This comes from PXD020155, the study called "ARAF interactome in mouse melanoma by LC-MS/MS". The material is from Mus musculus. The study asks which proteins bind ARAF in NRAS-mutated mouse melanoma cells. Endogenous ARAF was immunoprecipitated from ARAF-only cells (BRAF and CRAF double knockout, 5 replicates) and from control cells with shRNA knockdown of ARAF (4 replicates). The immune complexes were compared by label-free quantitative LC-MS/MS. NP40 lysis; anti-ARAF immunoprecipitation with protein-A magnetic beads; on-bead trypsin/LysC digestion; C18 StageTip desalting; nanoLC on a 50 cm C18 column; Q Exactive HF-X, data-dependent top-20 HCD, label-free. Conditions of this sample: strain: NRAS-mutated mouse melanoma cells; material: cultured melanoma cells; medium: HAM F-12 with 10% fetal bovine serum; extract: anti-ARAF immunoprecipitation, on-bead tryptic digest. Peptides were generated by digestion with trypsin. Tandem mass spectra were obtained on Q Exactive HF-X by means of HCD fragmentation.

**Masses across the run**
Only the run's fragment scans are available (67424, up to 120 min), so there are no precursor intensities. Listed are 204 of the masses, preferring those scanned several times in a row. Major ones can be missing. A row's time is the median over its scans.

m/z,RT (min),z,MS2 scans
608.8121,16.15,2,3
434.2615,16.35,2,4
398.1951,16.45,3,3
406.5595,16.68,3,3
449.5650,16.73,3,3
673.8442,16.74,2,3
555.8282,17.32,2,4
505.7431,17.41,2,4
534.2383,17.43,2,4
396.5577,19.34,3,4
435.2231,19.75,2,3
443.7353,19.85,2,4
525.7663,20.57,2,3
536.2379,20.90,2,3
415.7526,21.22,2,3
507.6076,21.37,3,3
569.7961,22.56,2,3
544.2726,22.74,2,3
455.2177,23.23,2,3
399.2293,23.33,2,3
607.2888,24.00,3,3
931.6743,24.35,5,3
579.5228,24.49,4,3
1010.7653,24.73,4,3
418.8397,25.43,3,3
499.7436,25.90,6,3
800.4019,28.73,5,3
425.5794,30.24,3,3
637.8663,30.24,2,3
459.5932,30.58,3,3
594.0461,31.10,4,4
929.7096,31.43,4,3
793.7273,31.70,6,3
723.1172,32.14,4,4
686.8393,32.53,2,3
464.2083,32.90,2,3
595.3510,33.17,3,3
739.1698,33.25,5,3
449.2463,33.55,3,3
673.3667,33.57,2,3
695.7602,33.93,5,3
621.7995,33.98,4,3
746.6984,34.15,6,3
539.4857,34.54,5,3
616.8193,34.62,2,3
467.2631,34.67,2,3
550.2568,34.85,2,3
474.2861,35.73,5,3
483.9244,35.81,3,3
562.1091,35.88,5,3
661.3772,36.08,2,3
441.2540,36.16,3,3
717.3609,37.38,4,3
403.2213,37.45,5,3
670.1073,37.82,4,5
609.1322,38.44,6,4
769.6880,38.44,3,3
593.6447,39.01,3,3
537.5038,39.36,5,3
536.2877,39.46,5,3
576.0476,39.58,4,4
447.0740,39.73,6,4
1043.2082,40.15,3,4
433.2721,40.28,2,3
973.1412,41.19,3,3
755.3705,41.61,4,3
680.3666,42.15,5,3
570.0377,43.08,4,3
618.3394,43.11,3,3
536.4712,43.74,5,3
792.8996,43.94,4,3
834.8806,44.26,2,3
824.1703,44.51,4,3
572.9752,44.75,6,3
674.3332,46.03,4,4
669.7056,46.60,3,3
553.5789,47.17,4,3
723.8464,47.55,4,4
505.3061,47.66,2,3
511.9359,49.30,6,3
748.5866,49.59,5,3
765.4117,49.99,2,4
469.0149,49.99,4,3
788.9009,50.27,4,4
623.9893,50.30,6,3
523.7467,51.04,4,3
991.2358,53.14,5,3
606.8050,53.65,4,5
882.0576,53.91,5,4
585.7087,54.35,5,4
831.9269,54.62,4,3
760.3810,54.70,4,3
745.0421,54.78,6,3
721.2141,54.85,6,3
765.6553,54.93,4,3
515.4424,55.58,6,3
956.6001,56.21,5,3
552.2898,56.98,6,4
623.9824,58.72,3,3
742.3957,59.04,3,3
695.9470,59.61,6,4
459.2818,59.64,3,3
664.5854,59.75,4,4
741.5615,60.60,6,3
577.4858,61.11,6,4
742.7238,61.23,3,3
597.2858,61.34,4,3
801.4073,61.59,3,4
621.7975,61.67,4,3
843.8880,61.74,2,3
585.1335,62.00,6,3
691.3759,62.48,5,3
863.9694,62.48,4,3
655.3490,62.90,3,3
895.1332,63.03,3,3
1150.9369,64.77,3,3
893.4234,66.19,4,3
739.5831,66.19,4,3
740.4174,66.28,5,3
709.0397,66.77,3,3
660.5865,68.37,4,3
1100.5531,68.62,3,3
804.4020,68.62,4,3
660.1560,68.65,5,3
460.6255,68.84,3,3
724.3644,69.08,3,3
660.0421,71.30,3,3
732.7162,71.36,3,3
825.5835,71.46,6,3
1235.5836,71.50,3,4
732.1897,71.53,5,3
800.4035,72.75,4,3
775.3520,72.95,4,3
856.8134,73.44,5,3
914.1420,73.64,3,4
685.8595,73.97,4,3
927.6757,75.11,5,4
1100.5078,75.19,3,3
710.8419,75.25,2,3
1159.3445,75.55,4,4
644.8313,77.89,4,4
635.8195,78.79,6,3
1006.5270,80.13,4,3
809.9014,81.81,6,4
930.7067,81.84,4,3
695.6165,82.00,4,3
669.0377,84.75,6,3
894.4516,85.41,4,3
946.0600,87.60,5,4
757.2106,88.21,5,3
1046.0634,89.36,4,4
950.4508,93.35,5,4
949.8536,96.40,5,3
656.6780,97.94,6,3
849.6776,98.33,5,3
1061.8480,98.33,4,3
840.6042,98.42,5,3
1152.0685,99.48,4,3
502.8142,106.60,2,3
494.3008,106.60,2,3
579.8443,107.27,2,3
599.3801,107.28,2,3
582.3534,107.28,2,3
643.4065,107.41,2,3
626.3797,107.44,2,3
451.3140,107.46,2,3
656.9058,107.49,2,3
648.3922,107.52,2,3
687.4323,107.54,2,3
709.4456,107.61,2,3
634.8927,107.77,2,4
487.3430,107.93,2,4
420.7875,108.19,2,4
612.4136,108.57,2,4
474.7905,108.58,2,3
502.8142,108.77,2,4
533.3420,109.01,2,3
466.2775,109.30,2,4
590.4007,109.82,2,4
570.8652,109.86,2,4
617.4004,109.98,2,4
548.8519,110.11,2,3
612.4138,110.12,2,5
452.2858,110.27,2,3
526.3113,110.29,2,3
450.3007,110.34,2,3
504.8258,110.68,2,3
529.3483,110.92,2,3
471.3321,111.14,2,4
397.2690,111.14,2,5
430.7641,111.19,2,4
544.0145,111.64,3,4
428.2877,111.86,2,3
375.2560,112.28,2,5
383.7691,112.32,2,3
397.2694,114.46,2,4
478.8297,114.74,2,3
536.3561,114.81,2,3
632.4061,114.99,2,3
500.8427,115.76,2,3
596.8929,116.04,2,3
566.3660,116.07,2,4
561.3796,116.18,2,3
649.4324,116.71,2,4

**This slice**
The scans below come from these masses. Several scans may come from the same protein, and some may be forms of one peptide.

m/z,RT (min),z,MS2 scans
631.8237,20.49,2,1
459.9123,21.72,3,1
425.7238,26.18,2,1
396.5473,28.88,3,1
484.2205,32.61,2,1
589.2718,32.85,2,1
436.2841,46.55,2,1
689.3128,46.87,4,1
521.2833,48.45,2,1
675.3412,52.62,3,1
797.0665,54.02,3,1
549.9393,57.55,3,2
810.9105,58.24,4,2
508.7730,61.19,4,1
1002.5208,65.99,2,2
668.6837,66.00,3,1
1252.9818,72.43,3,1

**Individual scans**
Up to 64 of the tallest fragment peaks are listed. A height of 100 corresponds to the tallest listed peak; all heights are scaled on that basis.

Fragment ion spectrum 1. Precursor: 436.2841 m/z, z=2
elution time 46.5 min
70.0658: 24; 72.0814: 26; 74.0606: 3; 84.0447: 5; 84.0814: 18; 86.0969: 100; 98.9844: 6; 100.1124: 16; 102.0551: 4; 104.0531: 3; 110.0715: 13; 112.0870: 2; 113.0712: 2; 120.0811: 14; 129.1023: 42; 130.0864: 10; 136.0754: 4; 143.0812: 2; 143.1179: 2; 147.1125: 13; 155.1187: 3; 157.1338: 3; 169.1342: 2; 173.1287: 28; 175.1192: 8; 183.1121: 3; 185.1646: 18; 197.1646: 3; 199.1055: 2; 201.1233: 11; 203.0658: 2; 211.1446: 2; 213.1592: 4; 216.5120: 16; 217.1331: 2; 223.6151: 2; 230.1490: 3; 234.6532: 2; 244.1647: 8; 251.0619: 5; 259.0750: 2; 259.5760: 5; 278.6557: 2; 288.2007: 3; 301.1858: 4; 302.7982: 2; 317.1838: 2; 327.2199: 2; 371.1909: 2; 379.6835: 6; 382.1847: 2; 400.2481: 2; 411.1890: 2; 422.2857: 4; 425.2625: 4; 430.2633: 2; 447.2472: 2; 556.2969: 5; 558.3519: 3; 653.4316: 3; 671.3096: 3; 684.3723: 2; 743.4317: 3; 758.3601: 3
Candidates: unassigned

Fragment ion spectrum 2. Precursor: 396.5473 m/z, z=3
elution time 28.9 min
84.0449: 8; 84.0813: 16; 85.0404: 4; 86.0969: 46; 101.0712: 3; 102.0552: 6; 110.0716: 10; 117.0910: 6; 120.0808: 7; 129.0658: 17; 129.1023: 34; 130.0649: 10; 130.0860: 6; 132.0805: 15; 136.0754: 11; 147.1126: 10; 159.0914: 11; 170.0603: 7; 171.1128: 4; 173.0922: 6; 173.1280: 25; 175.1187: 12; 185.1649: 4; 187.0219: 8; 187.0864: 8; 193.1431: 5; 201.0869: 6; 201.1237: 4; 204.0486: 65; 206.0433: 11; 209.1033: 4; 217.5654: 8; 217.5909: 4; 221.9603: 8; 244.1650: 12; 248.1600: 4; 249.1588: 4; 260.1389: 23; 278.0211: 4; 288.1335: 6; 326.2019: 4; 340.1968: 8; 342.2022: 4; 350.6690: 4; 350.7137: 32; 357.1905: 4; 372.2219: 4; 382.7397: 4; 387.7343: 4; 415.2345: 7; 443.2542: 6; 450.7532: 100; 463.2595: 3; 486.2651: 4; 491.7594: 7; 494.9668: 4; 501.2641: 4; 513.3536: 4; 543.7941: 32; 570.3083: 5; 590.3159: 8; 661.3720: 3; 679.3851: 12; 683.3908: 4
Candidates: {"TWAEIRQQR": "almost certain"}
Protein: MAP7 domain-containing protein 1 (Map7d1, A2AJI0)
Annotation: 175.1187 is y1, 350.7137 is y5²⁺, 415.2345 is y6²⁺, 450.7532 is y7²⁺, 543.7941 is y8²⁺, 288.1335 is b2, 570.3083 is y4-NH3, 683.3908 is y5-NH3, 342.2022 is y5-NH3²⁺, 260.1389 is a2, 84.0449 is immonium E-H2O, 86.0969 is immonium L/I, 101.0712 is immonium Q, 102.0552 is immonium E, 159.0914 is immonium W

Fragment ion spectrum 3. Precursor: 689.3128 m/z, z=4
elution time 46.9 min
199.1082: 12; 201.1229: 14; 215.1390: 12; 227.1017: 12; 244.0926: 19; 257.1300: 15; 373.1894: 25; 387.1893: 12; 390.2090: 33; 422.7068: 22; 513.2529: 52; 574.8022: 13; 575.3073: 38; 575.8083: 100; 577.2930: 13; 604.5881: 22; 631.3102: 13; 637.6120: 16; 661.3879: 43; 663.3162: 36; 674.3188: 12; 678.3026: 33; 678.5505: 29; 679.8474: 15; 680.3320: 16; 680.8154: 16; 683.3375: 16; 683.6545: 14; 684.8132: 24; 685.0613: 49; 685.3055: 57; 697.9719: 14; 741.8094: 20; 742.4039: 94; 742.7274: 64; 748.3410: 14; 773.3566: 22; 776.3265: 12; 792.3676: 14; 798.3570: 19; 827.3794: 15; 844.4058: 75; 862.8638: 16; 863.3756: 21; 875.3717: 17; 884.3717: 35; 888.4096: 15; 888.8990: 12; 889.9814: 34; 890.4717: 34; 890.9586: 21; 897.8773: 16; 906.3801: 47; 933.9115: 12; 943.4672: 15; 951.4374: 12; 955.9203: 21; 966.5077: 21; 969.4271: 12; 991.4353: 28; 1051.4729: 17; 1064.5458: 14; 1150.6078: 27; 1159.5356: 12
Candidates: none found

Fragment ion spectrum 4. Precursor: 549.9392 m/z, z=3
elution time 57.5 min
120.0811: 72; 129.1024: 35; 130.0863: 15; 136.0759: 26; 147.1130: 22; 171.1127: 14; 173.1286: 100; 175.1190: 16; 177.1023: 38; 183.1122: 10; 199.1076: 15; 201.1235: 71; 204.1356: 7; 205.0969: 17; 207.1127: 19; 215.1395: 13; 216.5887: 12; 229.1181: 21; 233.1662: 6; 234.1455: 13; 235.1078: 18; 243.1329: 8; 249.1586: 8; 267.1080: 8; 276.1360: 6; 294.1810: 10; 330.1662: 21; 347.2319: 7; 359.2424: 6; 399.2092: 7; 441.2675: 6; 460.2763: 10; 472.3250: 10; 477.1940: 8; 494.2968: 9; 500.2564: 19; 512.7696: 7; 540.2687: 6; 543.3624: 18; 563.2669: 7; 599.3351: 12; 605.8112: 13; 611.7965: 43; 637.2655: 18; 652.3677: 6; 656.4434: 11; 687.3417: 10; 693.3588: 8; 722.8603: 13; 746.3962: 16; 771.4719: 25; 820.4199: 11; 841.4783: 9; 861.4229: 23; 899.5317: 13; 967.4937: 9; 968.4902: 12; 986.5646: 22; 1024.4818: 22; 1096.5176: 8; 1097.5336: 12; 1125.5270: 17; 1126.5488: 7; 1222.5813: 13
Candidates: {"GFAYIEFSDKESVR": "highly likely"}
Protein: Polyadenylate-binding protein 2 (Pabpn1, Q8CCS6)
Annotation: 175.1190 is y1, 820.4199 is y7, 967.4937 is y8, 1096.5176 is y9, 205.0969 is b2, 276.1360 is b3, 177.1023 is a2, 120.0811 is immonium F, 136.0759 is immonium Y

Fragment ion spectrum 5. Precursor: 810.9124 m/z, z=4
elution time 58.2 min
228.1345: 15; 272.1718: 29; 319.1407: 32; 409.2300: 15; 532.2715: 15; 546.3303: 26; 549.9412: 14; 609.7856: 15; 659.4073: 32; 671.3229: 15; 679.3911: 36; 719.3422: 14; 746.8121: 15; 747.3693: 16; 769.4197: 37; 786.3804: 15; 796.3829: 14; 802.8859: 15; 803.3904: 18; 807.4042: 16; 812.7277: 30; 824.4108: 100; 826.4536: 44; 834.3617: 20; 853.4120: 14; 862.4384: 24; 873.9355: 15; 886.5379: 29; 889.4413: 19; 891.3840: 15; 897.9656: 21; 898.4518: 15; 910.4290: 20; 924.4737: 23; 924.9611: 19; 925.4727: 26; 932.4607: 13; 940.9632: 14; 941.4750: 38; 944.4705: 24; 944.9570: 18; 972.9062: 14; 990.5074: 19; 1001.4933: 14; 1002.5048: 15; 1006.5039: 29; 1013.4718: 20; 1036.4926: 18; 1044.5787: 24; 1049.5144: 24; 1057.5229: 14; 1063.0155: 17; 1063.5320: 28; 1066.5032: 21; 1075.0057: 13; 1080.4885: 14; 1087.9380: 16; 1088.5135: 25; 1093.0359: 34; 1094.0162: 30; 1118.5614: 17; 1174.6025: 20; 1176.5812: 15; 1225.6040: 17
Candidates: no peptide assigned

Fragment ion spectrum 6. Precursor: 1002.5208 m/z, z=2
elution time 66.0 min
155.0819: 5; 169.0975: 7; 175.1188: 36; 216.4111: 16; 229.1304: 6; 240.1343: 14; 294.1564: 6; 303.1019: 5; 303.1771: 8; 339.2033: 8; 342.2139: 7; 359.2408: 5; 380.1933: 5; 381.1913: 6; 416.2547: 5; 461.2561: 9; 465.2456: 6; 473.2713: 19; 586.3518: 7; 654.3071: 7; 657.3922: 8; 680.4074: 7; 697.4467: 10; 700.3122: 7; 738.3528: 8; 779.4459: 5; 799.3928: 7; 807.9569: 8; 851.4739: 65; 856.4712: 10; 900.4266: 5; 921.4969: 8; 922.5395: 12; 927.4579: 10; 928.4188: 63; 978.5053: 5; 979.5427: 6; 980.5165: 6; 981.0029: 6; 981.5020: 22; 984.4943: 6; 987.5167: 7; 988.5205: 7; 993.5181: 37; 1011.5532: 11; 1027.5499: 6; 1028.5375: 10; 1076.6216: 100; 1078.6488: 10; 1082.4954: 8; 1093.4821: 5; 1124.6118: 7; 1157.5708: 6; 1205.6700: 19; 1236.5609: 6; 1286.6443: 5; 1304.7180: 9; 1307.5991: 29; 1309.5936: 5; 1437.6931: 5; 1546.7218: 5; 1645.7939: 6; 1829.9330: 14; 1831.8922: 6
Candidates: {"(+42.01)-MESGPRVEPGPGAPAAVLAR": "almost certain"}
Protein: MAP7 domain-containing protein 1 (Map7d1, A2AJI0)
Annotation: 175.1188 is y1, 359.2408 is y3, 697.4467 is y7, 922.5395 is y10, 1076.6216 is y12, 1205.6700 is y13, 1304.7180 is y14, 779.4459 is y16²⁺, 807.9569 is y17²⁺, 851.4739 is y18²⁺, 303.1019 is b2, 700.3122 is b6, 928.4188 is b8, 1082.4954 is b10, 1236.5609 is b12, 1307.5991 is b13, 654.3071 is b13²⁺, 738.3528 is b15²⁺, 1546.7218 is b16, 1645.7939 is b17, 1829.9330 is b19, 229.1304 is y2-NH3, 342.2139 is y3-NH3, 680.4074 is y7-NH3, 900.4266 is a8, 993.5181 is p-H2O²⁺, 155.0819 is int GP, 169.0975 is int AP, 240.1343 is int APA, 339.2033 is int PAAV, 380.1933 is int PGPGA, 465.2456 is int PGAPAA

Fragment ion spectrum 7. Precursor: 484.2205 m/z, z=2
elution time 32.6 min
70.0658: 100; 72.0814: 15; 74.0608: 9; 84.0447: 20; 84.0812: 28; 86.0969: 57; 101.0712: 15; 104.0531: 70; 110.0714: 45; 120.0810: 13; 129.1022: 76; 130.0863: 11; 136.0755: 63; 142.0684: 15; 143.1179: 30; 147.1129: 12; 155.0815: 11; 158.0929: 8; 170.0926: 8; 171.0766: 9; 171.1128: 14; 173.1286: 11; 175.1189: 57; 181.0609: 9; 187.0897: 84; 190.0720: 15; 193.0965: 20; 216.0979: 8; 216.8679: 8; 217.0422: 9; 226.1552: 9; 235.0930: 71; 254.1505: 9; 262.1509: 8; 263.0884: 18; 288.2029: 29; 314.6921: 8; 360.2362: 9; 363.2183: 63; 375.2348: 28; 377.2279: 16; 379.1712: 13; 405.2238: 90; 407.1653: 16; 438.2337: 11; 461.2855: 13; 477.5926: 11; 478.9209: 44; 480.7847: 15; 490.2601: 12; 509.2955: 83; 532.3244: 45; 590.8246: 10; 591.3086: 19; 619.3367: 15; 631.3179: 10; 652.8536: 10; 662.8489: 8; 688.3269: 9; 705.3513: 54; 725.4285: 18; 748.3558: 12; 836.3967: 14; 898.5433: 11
Candidates: {"MMNTDLSR": "almost certain"}
Protein: Large ribosomal subunit protein uL4 (Rpl4, Q9D8E6)
Annotation: 175.1189 is y1, 262.1509 is y2, 375.2348 is y3, 490.2601 is y4, 591.3086 is y5, 705.3513 is y6, 836.3967 is y7, 263.0884 is b2, 158.0929 is y1-NH3, 688.3269 is y6-NH3, 235.0930 is a2, 74.0608 is immonium T, 86.0969 is immonium L/I, 104.0531 is immonium M
Probably mixed in: RTFPEPGDHPGVLATGKR, 4+, precursor 484.51. Ions: 360.2362 is y3, 405.2238 is b3, 461.2855 is y4, 631.3179 is b5, 898.5433 is y9

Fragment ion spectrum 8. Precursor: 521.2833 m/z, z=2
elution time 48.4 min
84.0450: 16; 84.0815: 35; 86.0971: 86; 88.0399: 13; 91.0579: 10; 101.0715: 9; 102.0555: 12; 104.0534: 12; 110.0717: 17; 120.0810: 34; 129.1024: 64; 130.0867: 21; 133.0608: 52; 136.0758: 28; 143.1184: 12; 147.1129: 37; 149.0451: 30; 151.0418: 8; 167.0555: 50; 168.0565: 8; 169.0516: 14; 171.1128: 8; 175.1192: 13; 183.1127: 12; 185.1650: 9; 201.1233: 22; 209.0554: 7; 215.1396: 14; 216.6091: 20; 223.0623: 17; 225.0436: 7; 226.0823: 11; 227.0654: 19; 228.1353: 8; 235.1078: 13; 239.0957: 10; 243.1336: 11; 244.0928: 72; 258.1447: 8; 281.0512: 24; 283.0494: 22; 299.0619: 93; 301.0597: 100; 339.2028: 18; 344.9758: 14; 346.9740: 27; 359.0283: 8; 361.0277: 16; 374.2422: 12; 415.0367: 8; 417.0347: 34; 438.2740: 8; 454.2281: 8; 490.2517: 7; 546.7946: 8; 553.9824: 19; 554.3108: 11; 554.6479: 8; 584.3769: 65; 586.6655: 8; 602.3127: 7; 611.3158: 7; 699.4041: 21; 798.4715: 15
Candidates: {"DQVDPLQVK": "almost certain"}
Protein: Microtubule-actin cross-linking factor 1, isoforms 6/7 (Macf1, Q69ZZ9)
Annotation: 147.1129 is y1, 374.2422 is y3, 584.3769 is y5, 699.4041 is y6, 798.4715 is y7, 244.0928 is b2, 129.1024 is y1-H2O, 130.0867 is y1-NH3, 226.0823 is b2-H2O, 227.0654 is b2-NH3, 88.0399 is a1, 339.2028 is int PLQ, 438.2740 is int PLQV, 454.2281 is int DPLQ, 84.0450 is immonium Q-NH3, 84.0815 is immonium K-NH3, 86.0971 is immonium L/I, 101.0715 is immonium Q

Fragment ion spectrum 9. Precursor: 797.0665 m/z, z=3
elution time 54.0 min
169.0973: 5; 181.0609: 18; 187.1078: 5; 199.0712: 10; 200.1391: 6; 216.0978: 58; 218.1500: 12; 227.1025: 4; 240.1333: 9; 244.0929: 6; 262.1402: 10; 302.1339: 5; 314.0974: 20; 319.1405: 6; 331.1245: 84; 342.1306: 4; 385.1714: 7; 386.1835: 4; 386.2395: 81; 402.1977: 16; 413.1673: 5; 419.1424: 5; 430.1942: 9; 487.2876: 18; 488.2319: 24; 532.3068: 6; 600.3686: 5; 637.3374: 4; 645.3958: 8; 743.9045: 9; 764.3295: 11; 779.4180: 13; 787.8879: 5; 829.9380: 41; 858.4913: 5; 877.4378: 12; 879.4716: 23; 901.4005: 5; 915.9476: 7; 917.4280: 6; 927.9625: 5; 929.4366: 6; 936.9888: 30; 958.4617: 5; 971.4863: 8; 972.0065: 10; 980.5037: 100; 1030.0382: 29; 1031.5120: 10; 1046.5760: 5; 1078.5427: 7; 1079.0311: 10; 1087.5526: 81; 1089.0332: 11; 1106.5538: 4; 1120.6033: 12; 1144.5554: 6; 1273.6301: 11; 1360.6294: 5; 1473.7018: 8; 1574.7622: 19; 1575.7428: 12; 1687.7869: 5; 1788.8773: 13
Candidates: {"SQDVSDVTAAERENSSLLTPAAK": "almost certain"}
Protein: Transcription initiation factor TFIID subunit 11 (Taf11, Q99JX1)
Annotation: 218.1500 is y2, 386.2395 is y4, 487.2876 is y5, 600.3686 is y6, 743.9045 is y14²⁺, 779.4180 is y15²⁺, 829.9380 is y16²⁺, 879.4716 is y17²⁺, 936.9888 is y18²⁺, 980.5037 is y19²⁺, 1030.0382 is y20²⁺, 1087.5526 is y21²⁺, 216.0978 is b2, 331.1245 is b3, 430.1942 is b4, 200.1391 is y2-H2O, 1078.5427 is y21-H2O²⁺, 1079.0311 is y21-NH3²⁺, 199.0712 is b2-NH3, 314.0974 is b3-NH3, 413.1673 is b4-NH3, 402.1977 is a4, 169.0973 is int PA, 187.1078 is int VS, 240.1333 is int PAA, 244.0929 is int QD, 302.1339 is int DVS

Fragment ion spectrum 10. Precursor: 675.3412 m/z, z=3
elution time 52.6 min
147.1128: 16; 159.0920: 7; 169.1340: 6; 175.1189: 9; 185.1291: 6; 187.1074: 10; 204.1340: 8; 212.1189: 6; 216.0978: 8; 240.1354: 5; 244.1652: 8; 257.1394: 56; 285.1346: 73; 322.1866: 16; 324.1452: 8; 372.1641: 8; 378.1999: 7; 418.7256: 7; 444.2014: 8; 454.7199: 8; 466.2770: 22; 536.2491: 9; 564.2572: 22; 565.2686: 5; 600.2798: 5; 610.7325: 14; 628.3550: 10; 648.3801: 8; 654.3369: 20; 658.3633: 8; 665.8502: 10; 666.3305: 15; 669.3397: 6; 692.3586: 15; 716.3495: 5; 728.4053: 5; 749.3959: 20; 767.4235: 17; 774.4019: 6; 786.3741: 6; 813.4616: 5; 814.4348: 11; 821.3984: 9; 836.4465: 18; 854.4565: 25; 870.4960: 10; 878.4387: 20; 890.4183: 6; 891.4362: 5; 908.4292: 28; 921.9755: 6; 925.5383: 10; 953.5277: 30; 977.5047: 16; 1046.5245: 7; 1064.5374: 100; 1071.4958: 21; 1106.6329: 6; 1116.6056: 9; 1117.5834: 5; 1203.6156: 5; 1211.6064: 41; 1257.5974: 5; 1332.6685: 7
Candidates: {"(+42.01)-ACARPLISVYSEKGESSGK": "almost certain"}
Protein: Large ribosomal subunit protein uL4 (Rpl4, Q9D8E6)
Annotation: 147.1128 is y1, 204.1340 is y2, 378.1999 is y4, 564.2572 is y6, 692.3586 is y7, 821.3984 is y8, 908.4292 is y9, 454.7199 is y9²⁺, 1071.4958 is y10, 536.2491 is y10²⁺, 1257.5974 is y12, 444.2014 is b4, 654.3369 is b6, 767.4235 is b7, 854.4565 is b8, 953.5277 is b9, 1116.6056 is b10, 1203.6156 is b11, 1332.6685 is b12, 187.1074 is y2-NH3, 890.4183 is y9-H2O, 836.4465 is b8-H2O, 418.7256 is b8-H2O²⁺, 669.3397 is p-H2O³⁺
Probably mixed in: HFSVEGQLEFR, 2+, precursor 674.84. Ions: 175.1189 is y1, 285.1346 is b2, 322.1866 is y2, 372.1641 is b3, 600.2798 is b5, 749.3959 is y6, 878.4387 is y7, 977.5047 is y8, 1064.5374 is y9, 1211.6064 is y10

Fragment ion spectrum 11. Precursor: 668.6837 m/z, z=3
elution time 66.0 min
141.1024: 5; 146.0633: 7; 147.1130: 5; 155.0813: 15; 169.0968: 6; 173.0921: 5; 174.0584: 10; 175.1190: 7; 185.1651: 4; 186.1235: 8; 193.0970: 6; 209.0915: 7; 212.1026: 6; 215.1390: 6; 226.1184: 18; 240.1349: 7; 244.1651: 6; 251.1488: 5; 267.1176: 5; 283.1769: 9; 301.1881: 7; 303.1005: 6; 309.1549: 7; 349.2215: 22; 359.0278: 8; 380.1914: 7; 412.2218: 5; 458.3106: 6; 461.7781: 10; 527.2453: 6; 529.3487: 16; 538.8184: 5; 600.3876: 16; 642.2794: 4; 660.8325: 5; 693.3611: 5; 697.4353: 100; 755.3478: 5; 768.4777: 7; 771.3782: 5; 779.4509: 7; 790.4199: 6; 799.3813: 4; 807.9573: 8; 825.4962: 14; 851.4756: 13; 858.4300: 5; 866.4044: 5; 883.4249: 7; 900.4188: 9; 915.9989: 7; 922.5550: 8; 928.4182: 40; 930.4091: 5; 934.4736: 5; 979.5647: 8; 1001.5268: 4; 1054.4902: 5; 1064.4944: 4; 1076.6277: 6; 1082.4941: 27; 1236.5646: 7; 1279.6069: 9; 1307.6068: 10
Same neutral mass as scan 6, in a different charge state and at about the same time. Shared peaks include that scan's b13, y1, y7, y10, y12, y16²⁺, y17²⁺ and y18²⁺.
Candidates: {"(+42.01)-MESGPRVEPGPGAPAAVLAR": "almost certain"}
Protein: MAP7 domain-containing protein 1 (Map7d1, A2AJI0)
Annotation: 175.1190 is y1, 458.3106 is y4, 529.3487 is y5, 600.3876 is y6, 697.4353 is y7, 349.2215 is y7²⁺, 768.4777 is y8, 825.4962 is y9, 922.5550 is y10, 461.7781 is y10²⁺, 979.5647 is y11, 1076.6277 is y12, 538.8184 is y12²⁺, 779.4509 is y16²⁺, 807.9573 is y17²⁺, 851.4756 is y18²⁺, 915.9989 is y19²⁺, 174.0584 is b1, 303.1005 is b2, 799.3813 is b7, 928.4182 is b8, 1082.4941 is b10, 1236.5646 is b12, 1307.6068 is b13, 1064.4944 is b10-H2O, 146.0633 is a1, 771.3782 is a7, 1279.6069 is a13, 141.1024 is int AP-CO, 155.0813 is int GP, 169.0968 is int AP, 212.1026 is int GPG, 226.1184 is int PGA, 240.1349 is int APA, 309.1549 is int PGPG, 380.1914 is int PGPGA

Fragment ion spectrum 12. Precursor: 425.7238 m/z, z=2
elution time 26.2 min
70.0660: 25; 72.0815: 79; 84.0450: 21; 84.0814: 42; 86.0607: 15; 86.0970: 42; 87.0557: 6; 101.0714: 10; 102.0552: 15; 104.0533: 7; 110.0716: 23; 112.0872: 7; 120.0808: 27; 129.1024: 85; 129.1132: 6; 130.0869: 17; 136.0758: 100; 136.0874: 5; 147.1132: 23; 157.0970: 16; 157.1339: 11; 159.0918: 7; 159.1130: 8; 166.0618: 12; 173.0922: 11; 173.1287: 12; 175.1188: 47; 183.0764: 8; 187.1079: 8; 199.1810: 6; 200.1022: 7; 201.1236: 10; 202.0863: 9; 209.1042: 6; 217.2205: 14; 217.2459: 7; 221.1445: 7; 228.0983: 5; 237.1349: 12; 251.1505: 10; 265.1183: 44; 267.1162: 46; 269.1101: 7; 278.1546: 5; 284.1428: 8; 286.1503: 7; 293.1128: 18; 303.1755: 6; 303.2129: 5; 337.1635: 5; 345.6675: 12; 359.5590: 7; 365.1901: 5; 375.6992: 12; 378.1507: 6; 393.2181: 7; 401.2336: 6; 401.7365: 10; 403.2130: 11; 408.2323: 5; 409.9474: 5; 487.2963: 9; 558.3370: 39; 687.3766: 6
Candidates: {"YEAAIQR": "almost certain"}
Protein: MAP7 domain-containing protein 1 (Map7d1, A2AJI0)
Annotation: 175.1188 is y1, 303.1755 is y2, 487.2963 is y4, 558.3370 is y5, 687.3766 is y6, 293.1128 is b2, 286.1503 is y2-NH3, 265.1183 is a2, 84.0450 is immonium E-H2O, 86.0970 is immonium L/I, 101.0714 is immonium Q, 102.0552 is immonium E, 112.0872 is immonium R-NH3, 129.1132 is immonium R, 136.0758 is immonium Y

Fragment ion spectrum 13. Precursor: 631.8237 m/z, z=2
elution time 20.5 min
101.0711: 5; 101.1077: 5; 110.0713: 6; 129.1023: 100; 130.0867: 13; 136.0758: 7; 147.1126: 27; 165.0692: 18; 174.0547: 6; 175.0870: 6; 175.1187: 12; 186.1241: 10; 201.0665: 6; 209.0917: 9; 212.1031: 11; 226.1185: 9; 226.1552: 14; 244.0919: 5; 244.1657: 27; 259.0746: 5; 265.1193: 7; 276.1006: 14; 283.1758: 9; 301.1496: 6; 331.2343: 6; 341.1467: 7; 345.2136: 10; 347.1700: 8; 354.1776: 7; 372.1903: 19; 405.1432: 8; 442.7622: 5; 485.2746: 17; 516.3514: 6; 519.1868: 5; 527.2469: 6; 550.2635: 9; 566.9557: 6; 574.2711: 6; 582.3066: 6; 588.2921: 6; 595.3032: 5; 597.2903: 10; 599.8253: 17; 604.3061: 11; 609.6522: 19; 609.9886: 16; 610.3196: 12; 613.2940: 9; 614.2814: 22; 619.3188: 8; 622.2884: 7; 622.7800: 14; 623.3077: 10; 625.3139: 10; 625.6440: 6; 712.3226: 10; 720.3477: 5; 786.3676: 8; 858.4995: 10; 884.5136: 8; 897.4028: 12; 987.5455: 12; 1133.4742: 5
Candidates: {"M(+15.99)QENITGKTPK": "almost certain"}
Protein: Ribosomal L1 domain-containing protein 1 (Rsl1d1, Q8BVY0)
Annotation: 147.1126 is y1, 244.1657 is y2, 345.2136 is y3, 858.4995 is y8, 987.5455 is y9, 276.1006 is b2, 405.1432 is b3, 519.1868 is b4, 129.1023 is y1-H2O, 130.0867 is y1-NH3, 226.1552 is y2-H2O, 485.2746 is y9-H2O²⁺, 212.1031 is b2-CH4SO, 259.0746 is b2-NH3, 341.1467 is b3-CH4SO, 599.8253 is p-CH4SO²⁺, 623.3077 is p-NH3²⁺, 101.0711 is immonium Q, 101.1077 is immonium K

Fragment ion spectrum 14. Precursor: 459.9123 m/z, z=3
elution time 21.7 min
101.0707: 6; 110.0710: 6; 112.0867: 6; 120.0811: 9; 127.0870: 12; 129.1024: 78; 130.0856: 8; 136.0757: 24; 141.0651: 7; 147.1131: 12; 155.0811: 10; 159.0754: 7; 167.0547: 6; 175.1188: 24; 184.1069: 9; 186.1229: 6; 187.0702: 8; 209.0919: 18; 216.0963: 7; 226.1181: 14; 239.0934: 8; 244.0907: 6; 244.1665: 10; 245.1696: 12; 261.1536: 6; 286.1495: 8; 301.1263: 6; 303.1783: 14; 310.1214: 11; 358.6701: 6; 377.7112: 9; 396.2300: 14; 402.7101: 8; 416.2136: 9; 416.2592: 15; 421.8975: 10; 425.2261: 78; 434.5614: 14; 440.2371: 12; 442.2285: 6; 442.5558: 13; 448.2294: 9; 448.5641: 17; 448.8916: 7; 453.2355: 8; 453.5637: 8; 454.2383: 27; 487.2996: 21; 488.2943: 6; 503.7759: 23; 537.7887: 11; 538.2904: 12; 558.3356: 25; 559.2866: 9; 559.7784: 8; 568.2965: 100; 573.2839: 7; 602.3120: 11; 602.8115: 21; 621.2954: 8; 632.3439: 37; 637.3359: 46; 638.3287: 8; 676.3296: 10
Relative to scan 12, this peptide measures about 527.28 Da heavier. The peaks in common include that scan's y1, y2, y4 and y5.
Candidates: {"NKERYEAAIQR": "almost certain"}
Protein: MAP7 domain-containing protein 1 (Map7d1, A2AJI0)
Annotation: 175.1188 is y1, 303.1783 is y2, 416.2592 is y3, 487.2996 is y4, 558.3356 is y5, 503.7759 is y8²⁺, 568.2965 is y9²⁺, 632.3439 is y10²⁺, 421.8975 is y10³⁺, 602.3120 is b10²⁺, 286.1495 is y2-NH3, 559.2866 is y9-H2O²⁺, 559.7784 is y9-NH3²⁺, 226.1181 is b2-NH3, 454.2383 is p-NH3³⁺, 101.0707 is immonium Q, 112.0867 is immonium R-NH3, 136.0757 is immonium Y

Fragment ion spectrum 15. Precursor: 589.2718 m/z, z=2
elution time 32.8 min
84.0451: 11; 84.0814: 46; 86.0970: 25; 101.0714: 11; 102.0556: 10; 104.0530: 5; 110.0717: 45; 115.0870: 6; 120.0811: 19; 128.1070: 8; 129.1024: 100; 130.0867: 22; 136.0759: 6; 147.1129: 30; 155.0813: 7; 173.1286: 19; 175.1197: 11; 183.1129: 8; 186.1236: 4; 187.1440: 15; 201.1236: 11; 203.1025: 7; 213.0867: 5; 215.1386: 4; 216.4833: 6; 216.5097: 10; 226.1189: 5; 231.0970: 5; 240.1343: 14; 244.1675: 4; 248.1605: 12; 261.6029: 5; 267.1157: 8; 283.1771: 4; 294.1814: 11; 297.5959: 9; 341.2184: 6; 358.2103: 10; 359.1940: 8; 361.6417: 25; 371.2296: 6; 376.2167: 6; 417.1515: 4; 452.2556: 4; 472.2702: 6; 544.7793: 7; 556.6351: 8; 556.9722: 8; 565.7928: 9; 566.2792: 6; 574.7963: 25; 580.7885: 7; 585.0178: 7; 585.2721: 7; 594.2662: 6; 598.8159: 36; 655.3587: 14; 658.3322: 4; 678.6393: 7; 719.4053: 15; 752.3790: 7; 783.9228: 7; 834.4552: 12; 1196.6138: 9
Candidates: no reliable match

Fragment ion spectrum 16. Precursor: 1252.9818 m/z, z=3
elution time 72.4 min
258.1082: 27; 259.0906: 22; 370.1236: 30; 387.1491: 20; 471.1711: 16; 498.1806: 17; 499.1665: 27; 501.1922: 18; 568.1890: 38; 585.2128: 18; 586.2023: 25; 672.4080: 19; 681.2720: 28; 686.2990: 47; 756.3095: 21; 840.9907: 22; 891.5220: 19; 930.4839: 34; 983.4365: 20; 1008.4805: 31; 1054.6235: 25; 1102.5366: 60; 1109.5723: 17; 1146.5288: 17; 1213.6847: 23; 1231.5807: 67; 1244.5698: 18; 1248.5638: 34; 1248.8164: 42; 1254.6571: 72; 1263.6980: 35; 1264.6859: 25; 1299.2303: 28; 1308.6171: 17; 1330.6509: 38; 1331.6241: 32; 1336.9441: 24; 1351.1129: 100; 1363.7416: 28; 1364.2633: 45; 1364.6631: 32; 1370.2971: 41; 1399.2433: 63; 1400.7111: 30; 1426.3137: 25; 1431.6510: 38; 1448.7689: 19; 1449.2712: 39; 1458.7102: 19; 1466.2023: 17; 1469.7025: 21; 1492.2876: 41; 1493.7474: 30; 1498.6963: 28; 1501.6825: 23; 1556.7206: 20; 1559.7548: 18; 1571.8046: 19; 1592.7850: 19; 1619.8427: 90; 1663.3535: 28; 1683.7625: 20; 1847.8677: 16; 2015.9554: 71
Candidates: {"GSASESPSASVAEATTTDVQVTPTALLQLDREQIRK": "highly likely"}
Protein: Ribosomal L1 domain-containing protein 1 (Rsl1d1, Q8BVY0)
Annotation: 840.9907 is y14²⁺, 891.5220 is y15²⁺, 1054.6235 is y18²⁺, 1263.6980 is y22²⁺, 1299.2303 is y23²⁺, 1363.7416 is y24²⁺, 1399.2433 is y25²⁺, 1448.7689 is y26²⁺, 1492.2876 is y27²⁺, 1619.8427 is y30²⁺, 1663.3535 is y31²⁺, 501.1922 is b6-H2O, 756.3095 is b9-H2O, 1449.2712 is y26²⁺ 13C

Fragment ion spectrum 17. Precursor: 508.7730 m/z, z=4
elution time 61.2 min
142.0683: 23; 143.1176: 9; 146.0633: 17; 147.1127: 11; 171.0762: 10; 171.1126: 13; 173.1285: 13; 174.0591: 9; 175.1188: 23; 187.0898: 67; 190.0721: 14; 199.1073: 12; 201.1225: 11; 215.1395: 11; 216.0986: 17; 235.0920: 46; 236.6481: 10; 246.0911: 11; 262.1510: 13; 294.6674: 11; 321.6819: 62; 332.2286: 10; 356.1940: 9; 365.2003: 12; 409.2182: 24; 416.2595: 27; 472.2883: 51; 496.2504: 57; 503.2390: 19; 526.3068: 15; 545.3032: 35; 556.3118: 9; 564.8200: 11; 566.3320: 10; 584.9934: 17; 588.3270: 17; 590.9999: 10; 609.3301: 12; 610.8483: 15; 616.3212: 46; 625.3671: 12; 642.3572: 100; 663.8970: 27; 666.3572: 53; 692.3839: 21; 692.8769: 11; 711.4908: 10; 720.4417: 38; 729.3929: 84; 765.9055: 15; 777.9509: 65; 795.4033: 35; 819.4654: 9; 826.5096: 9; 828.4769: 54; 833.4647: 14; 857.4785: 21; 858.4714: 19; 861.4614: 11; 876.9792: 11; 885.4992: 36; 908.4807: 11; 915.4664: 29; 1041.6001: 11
Candidates: {"MMNTDLSRILKSPEIQR": "almost certain"}
Protein: Large ribosomal subunit protein uL4 (Rpl4, Q9D8E6)
Annotation: 175.1188 is y1, 416.2595 is y3, 545.3032 is y4, 642.3572 is y5, 321.6819 is y5²⁺, 729.3929 is y6, 365.2003 is y6²⁺, 857.4785 is y7, 663.8970 is y11²⁺, 720.4417 is y12²⁺, 777.9509 is y13²⁺, 828.4769 is y14²⁺, 885.4992 is y15²⁺, 356.1940 is y6-H2O²⁺, 819.4654 is y14-H2O²⁺, 876.9792 is y15-NH3²⁺, 235.0920 is a2, 173.1285 is int LS-CO, 201.1225 is int LS, 216.0986 is int NT, 246.0911 is int MN
Probably mixed in: MRQSILEGLSFSR, 3+, precursor 508.61. Ions: 262.1510 is y2, 409.2182 is y3, 496.2504 is y4, 503.2390 is b4, 616.3212 is b5, 666.3572 is y6, 795.4033 is y7, 908.4807 is y8, 915.4664 is b8

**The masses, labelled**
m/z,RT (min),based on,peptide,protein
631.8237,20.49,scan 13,M(+15.99)QENITGKTPK,Rsl1d1
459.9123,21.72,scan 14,NKERYEAAIQR,Map7d1
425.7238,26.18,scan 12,YEAAIQR,Map7d1
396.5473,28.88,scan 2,TWAEIRQQR,Map7d1
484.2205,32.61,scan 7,MMNTDLSR,Rpl4
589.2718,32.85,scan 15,unassigned,-
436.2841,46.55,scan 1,unassigned,-
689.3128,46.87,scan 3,unassigned,-
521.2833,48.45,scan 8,DQVDPLQVK,Macf1
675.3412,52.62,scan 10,(+42.01)-ACARPLISVYSEKGESSGK,Rpl4
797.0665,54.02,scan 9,SQDVSDVTAAERENSSLLTPAAK,Taf11
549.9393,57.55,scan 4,GFAYIEFSDKESVR,Pabpn1
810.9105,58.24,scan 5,unassigned,-
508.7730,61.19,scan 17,MMNTDLSRILKSPEIQR,Rpl4
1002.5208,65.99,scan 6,(+42.01)-MESGPRVEPGPGAPAAVLAR,Map7d1
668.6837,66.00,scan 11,(+42.01)-MESGPRVEPGPGAPAAVLAR,Map7d1
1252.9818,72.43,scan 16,GSASESPSASVAEATTTDVQVTPTALLQLDREQIRK,Rsl1d1

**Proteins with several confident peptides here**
- Scans 2, 6, 11, 12 and 14: 4 peptides of MAP7 domain-containing protein 1 (Map7d1, A2AJI0). These scans cover residues 1-20, 209-219 and 224-232 of its 846 residues.
- Scans 7, 10 and 17: 3 peptides of Large ribosomal subunit protein uL4 (Rpl4, Q9D8E6). These scans cover residues 2-20 and 284-300 of its 419 residues.
- Scans 13 and 16: 2 peptides of Ribosomal L1 domain-containing protein 1 (Rsl1d1, Q8BVY0). These scans cover residues 3-38 and 368-378 of its 452 residues.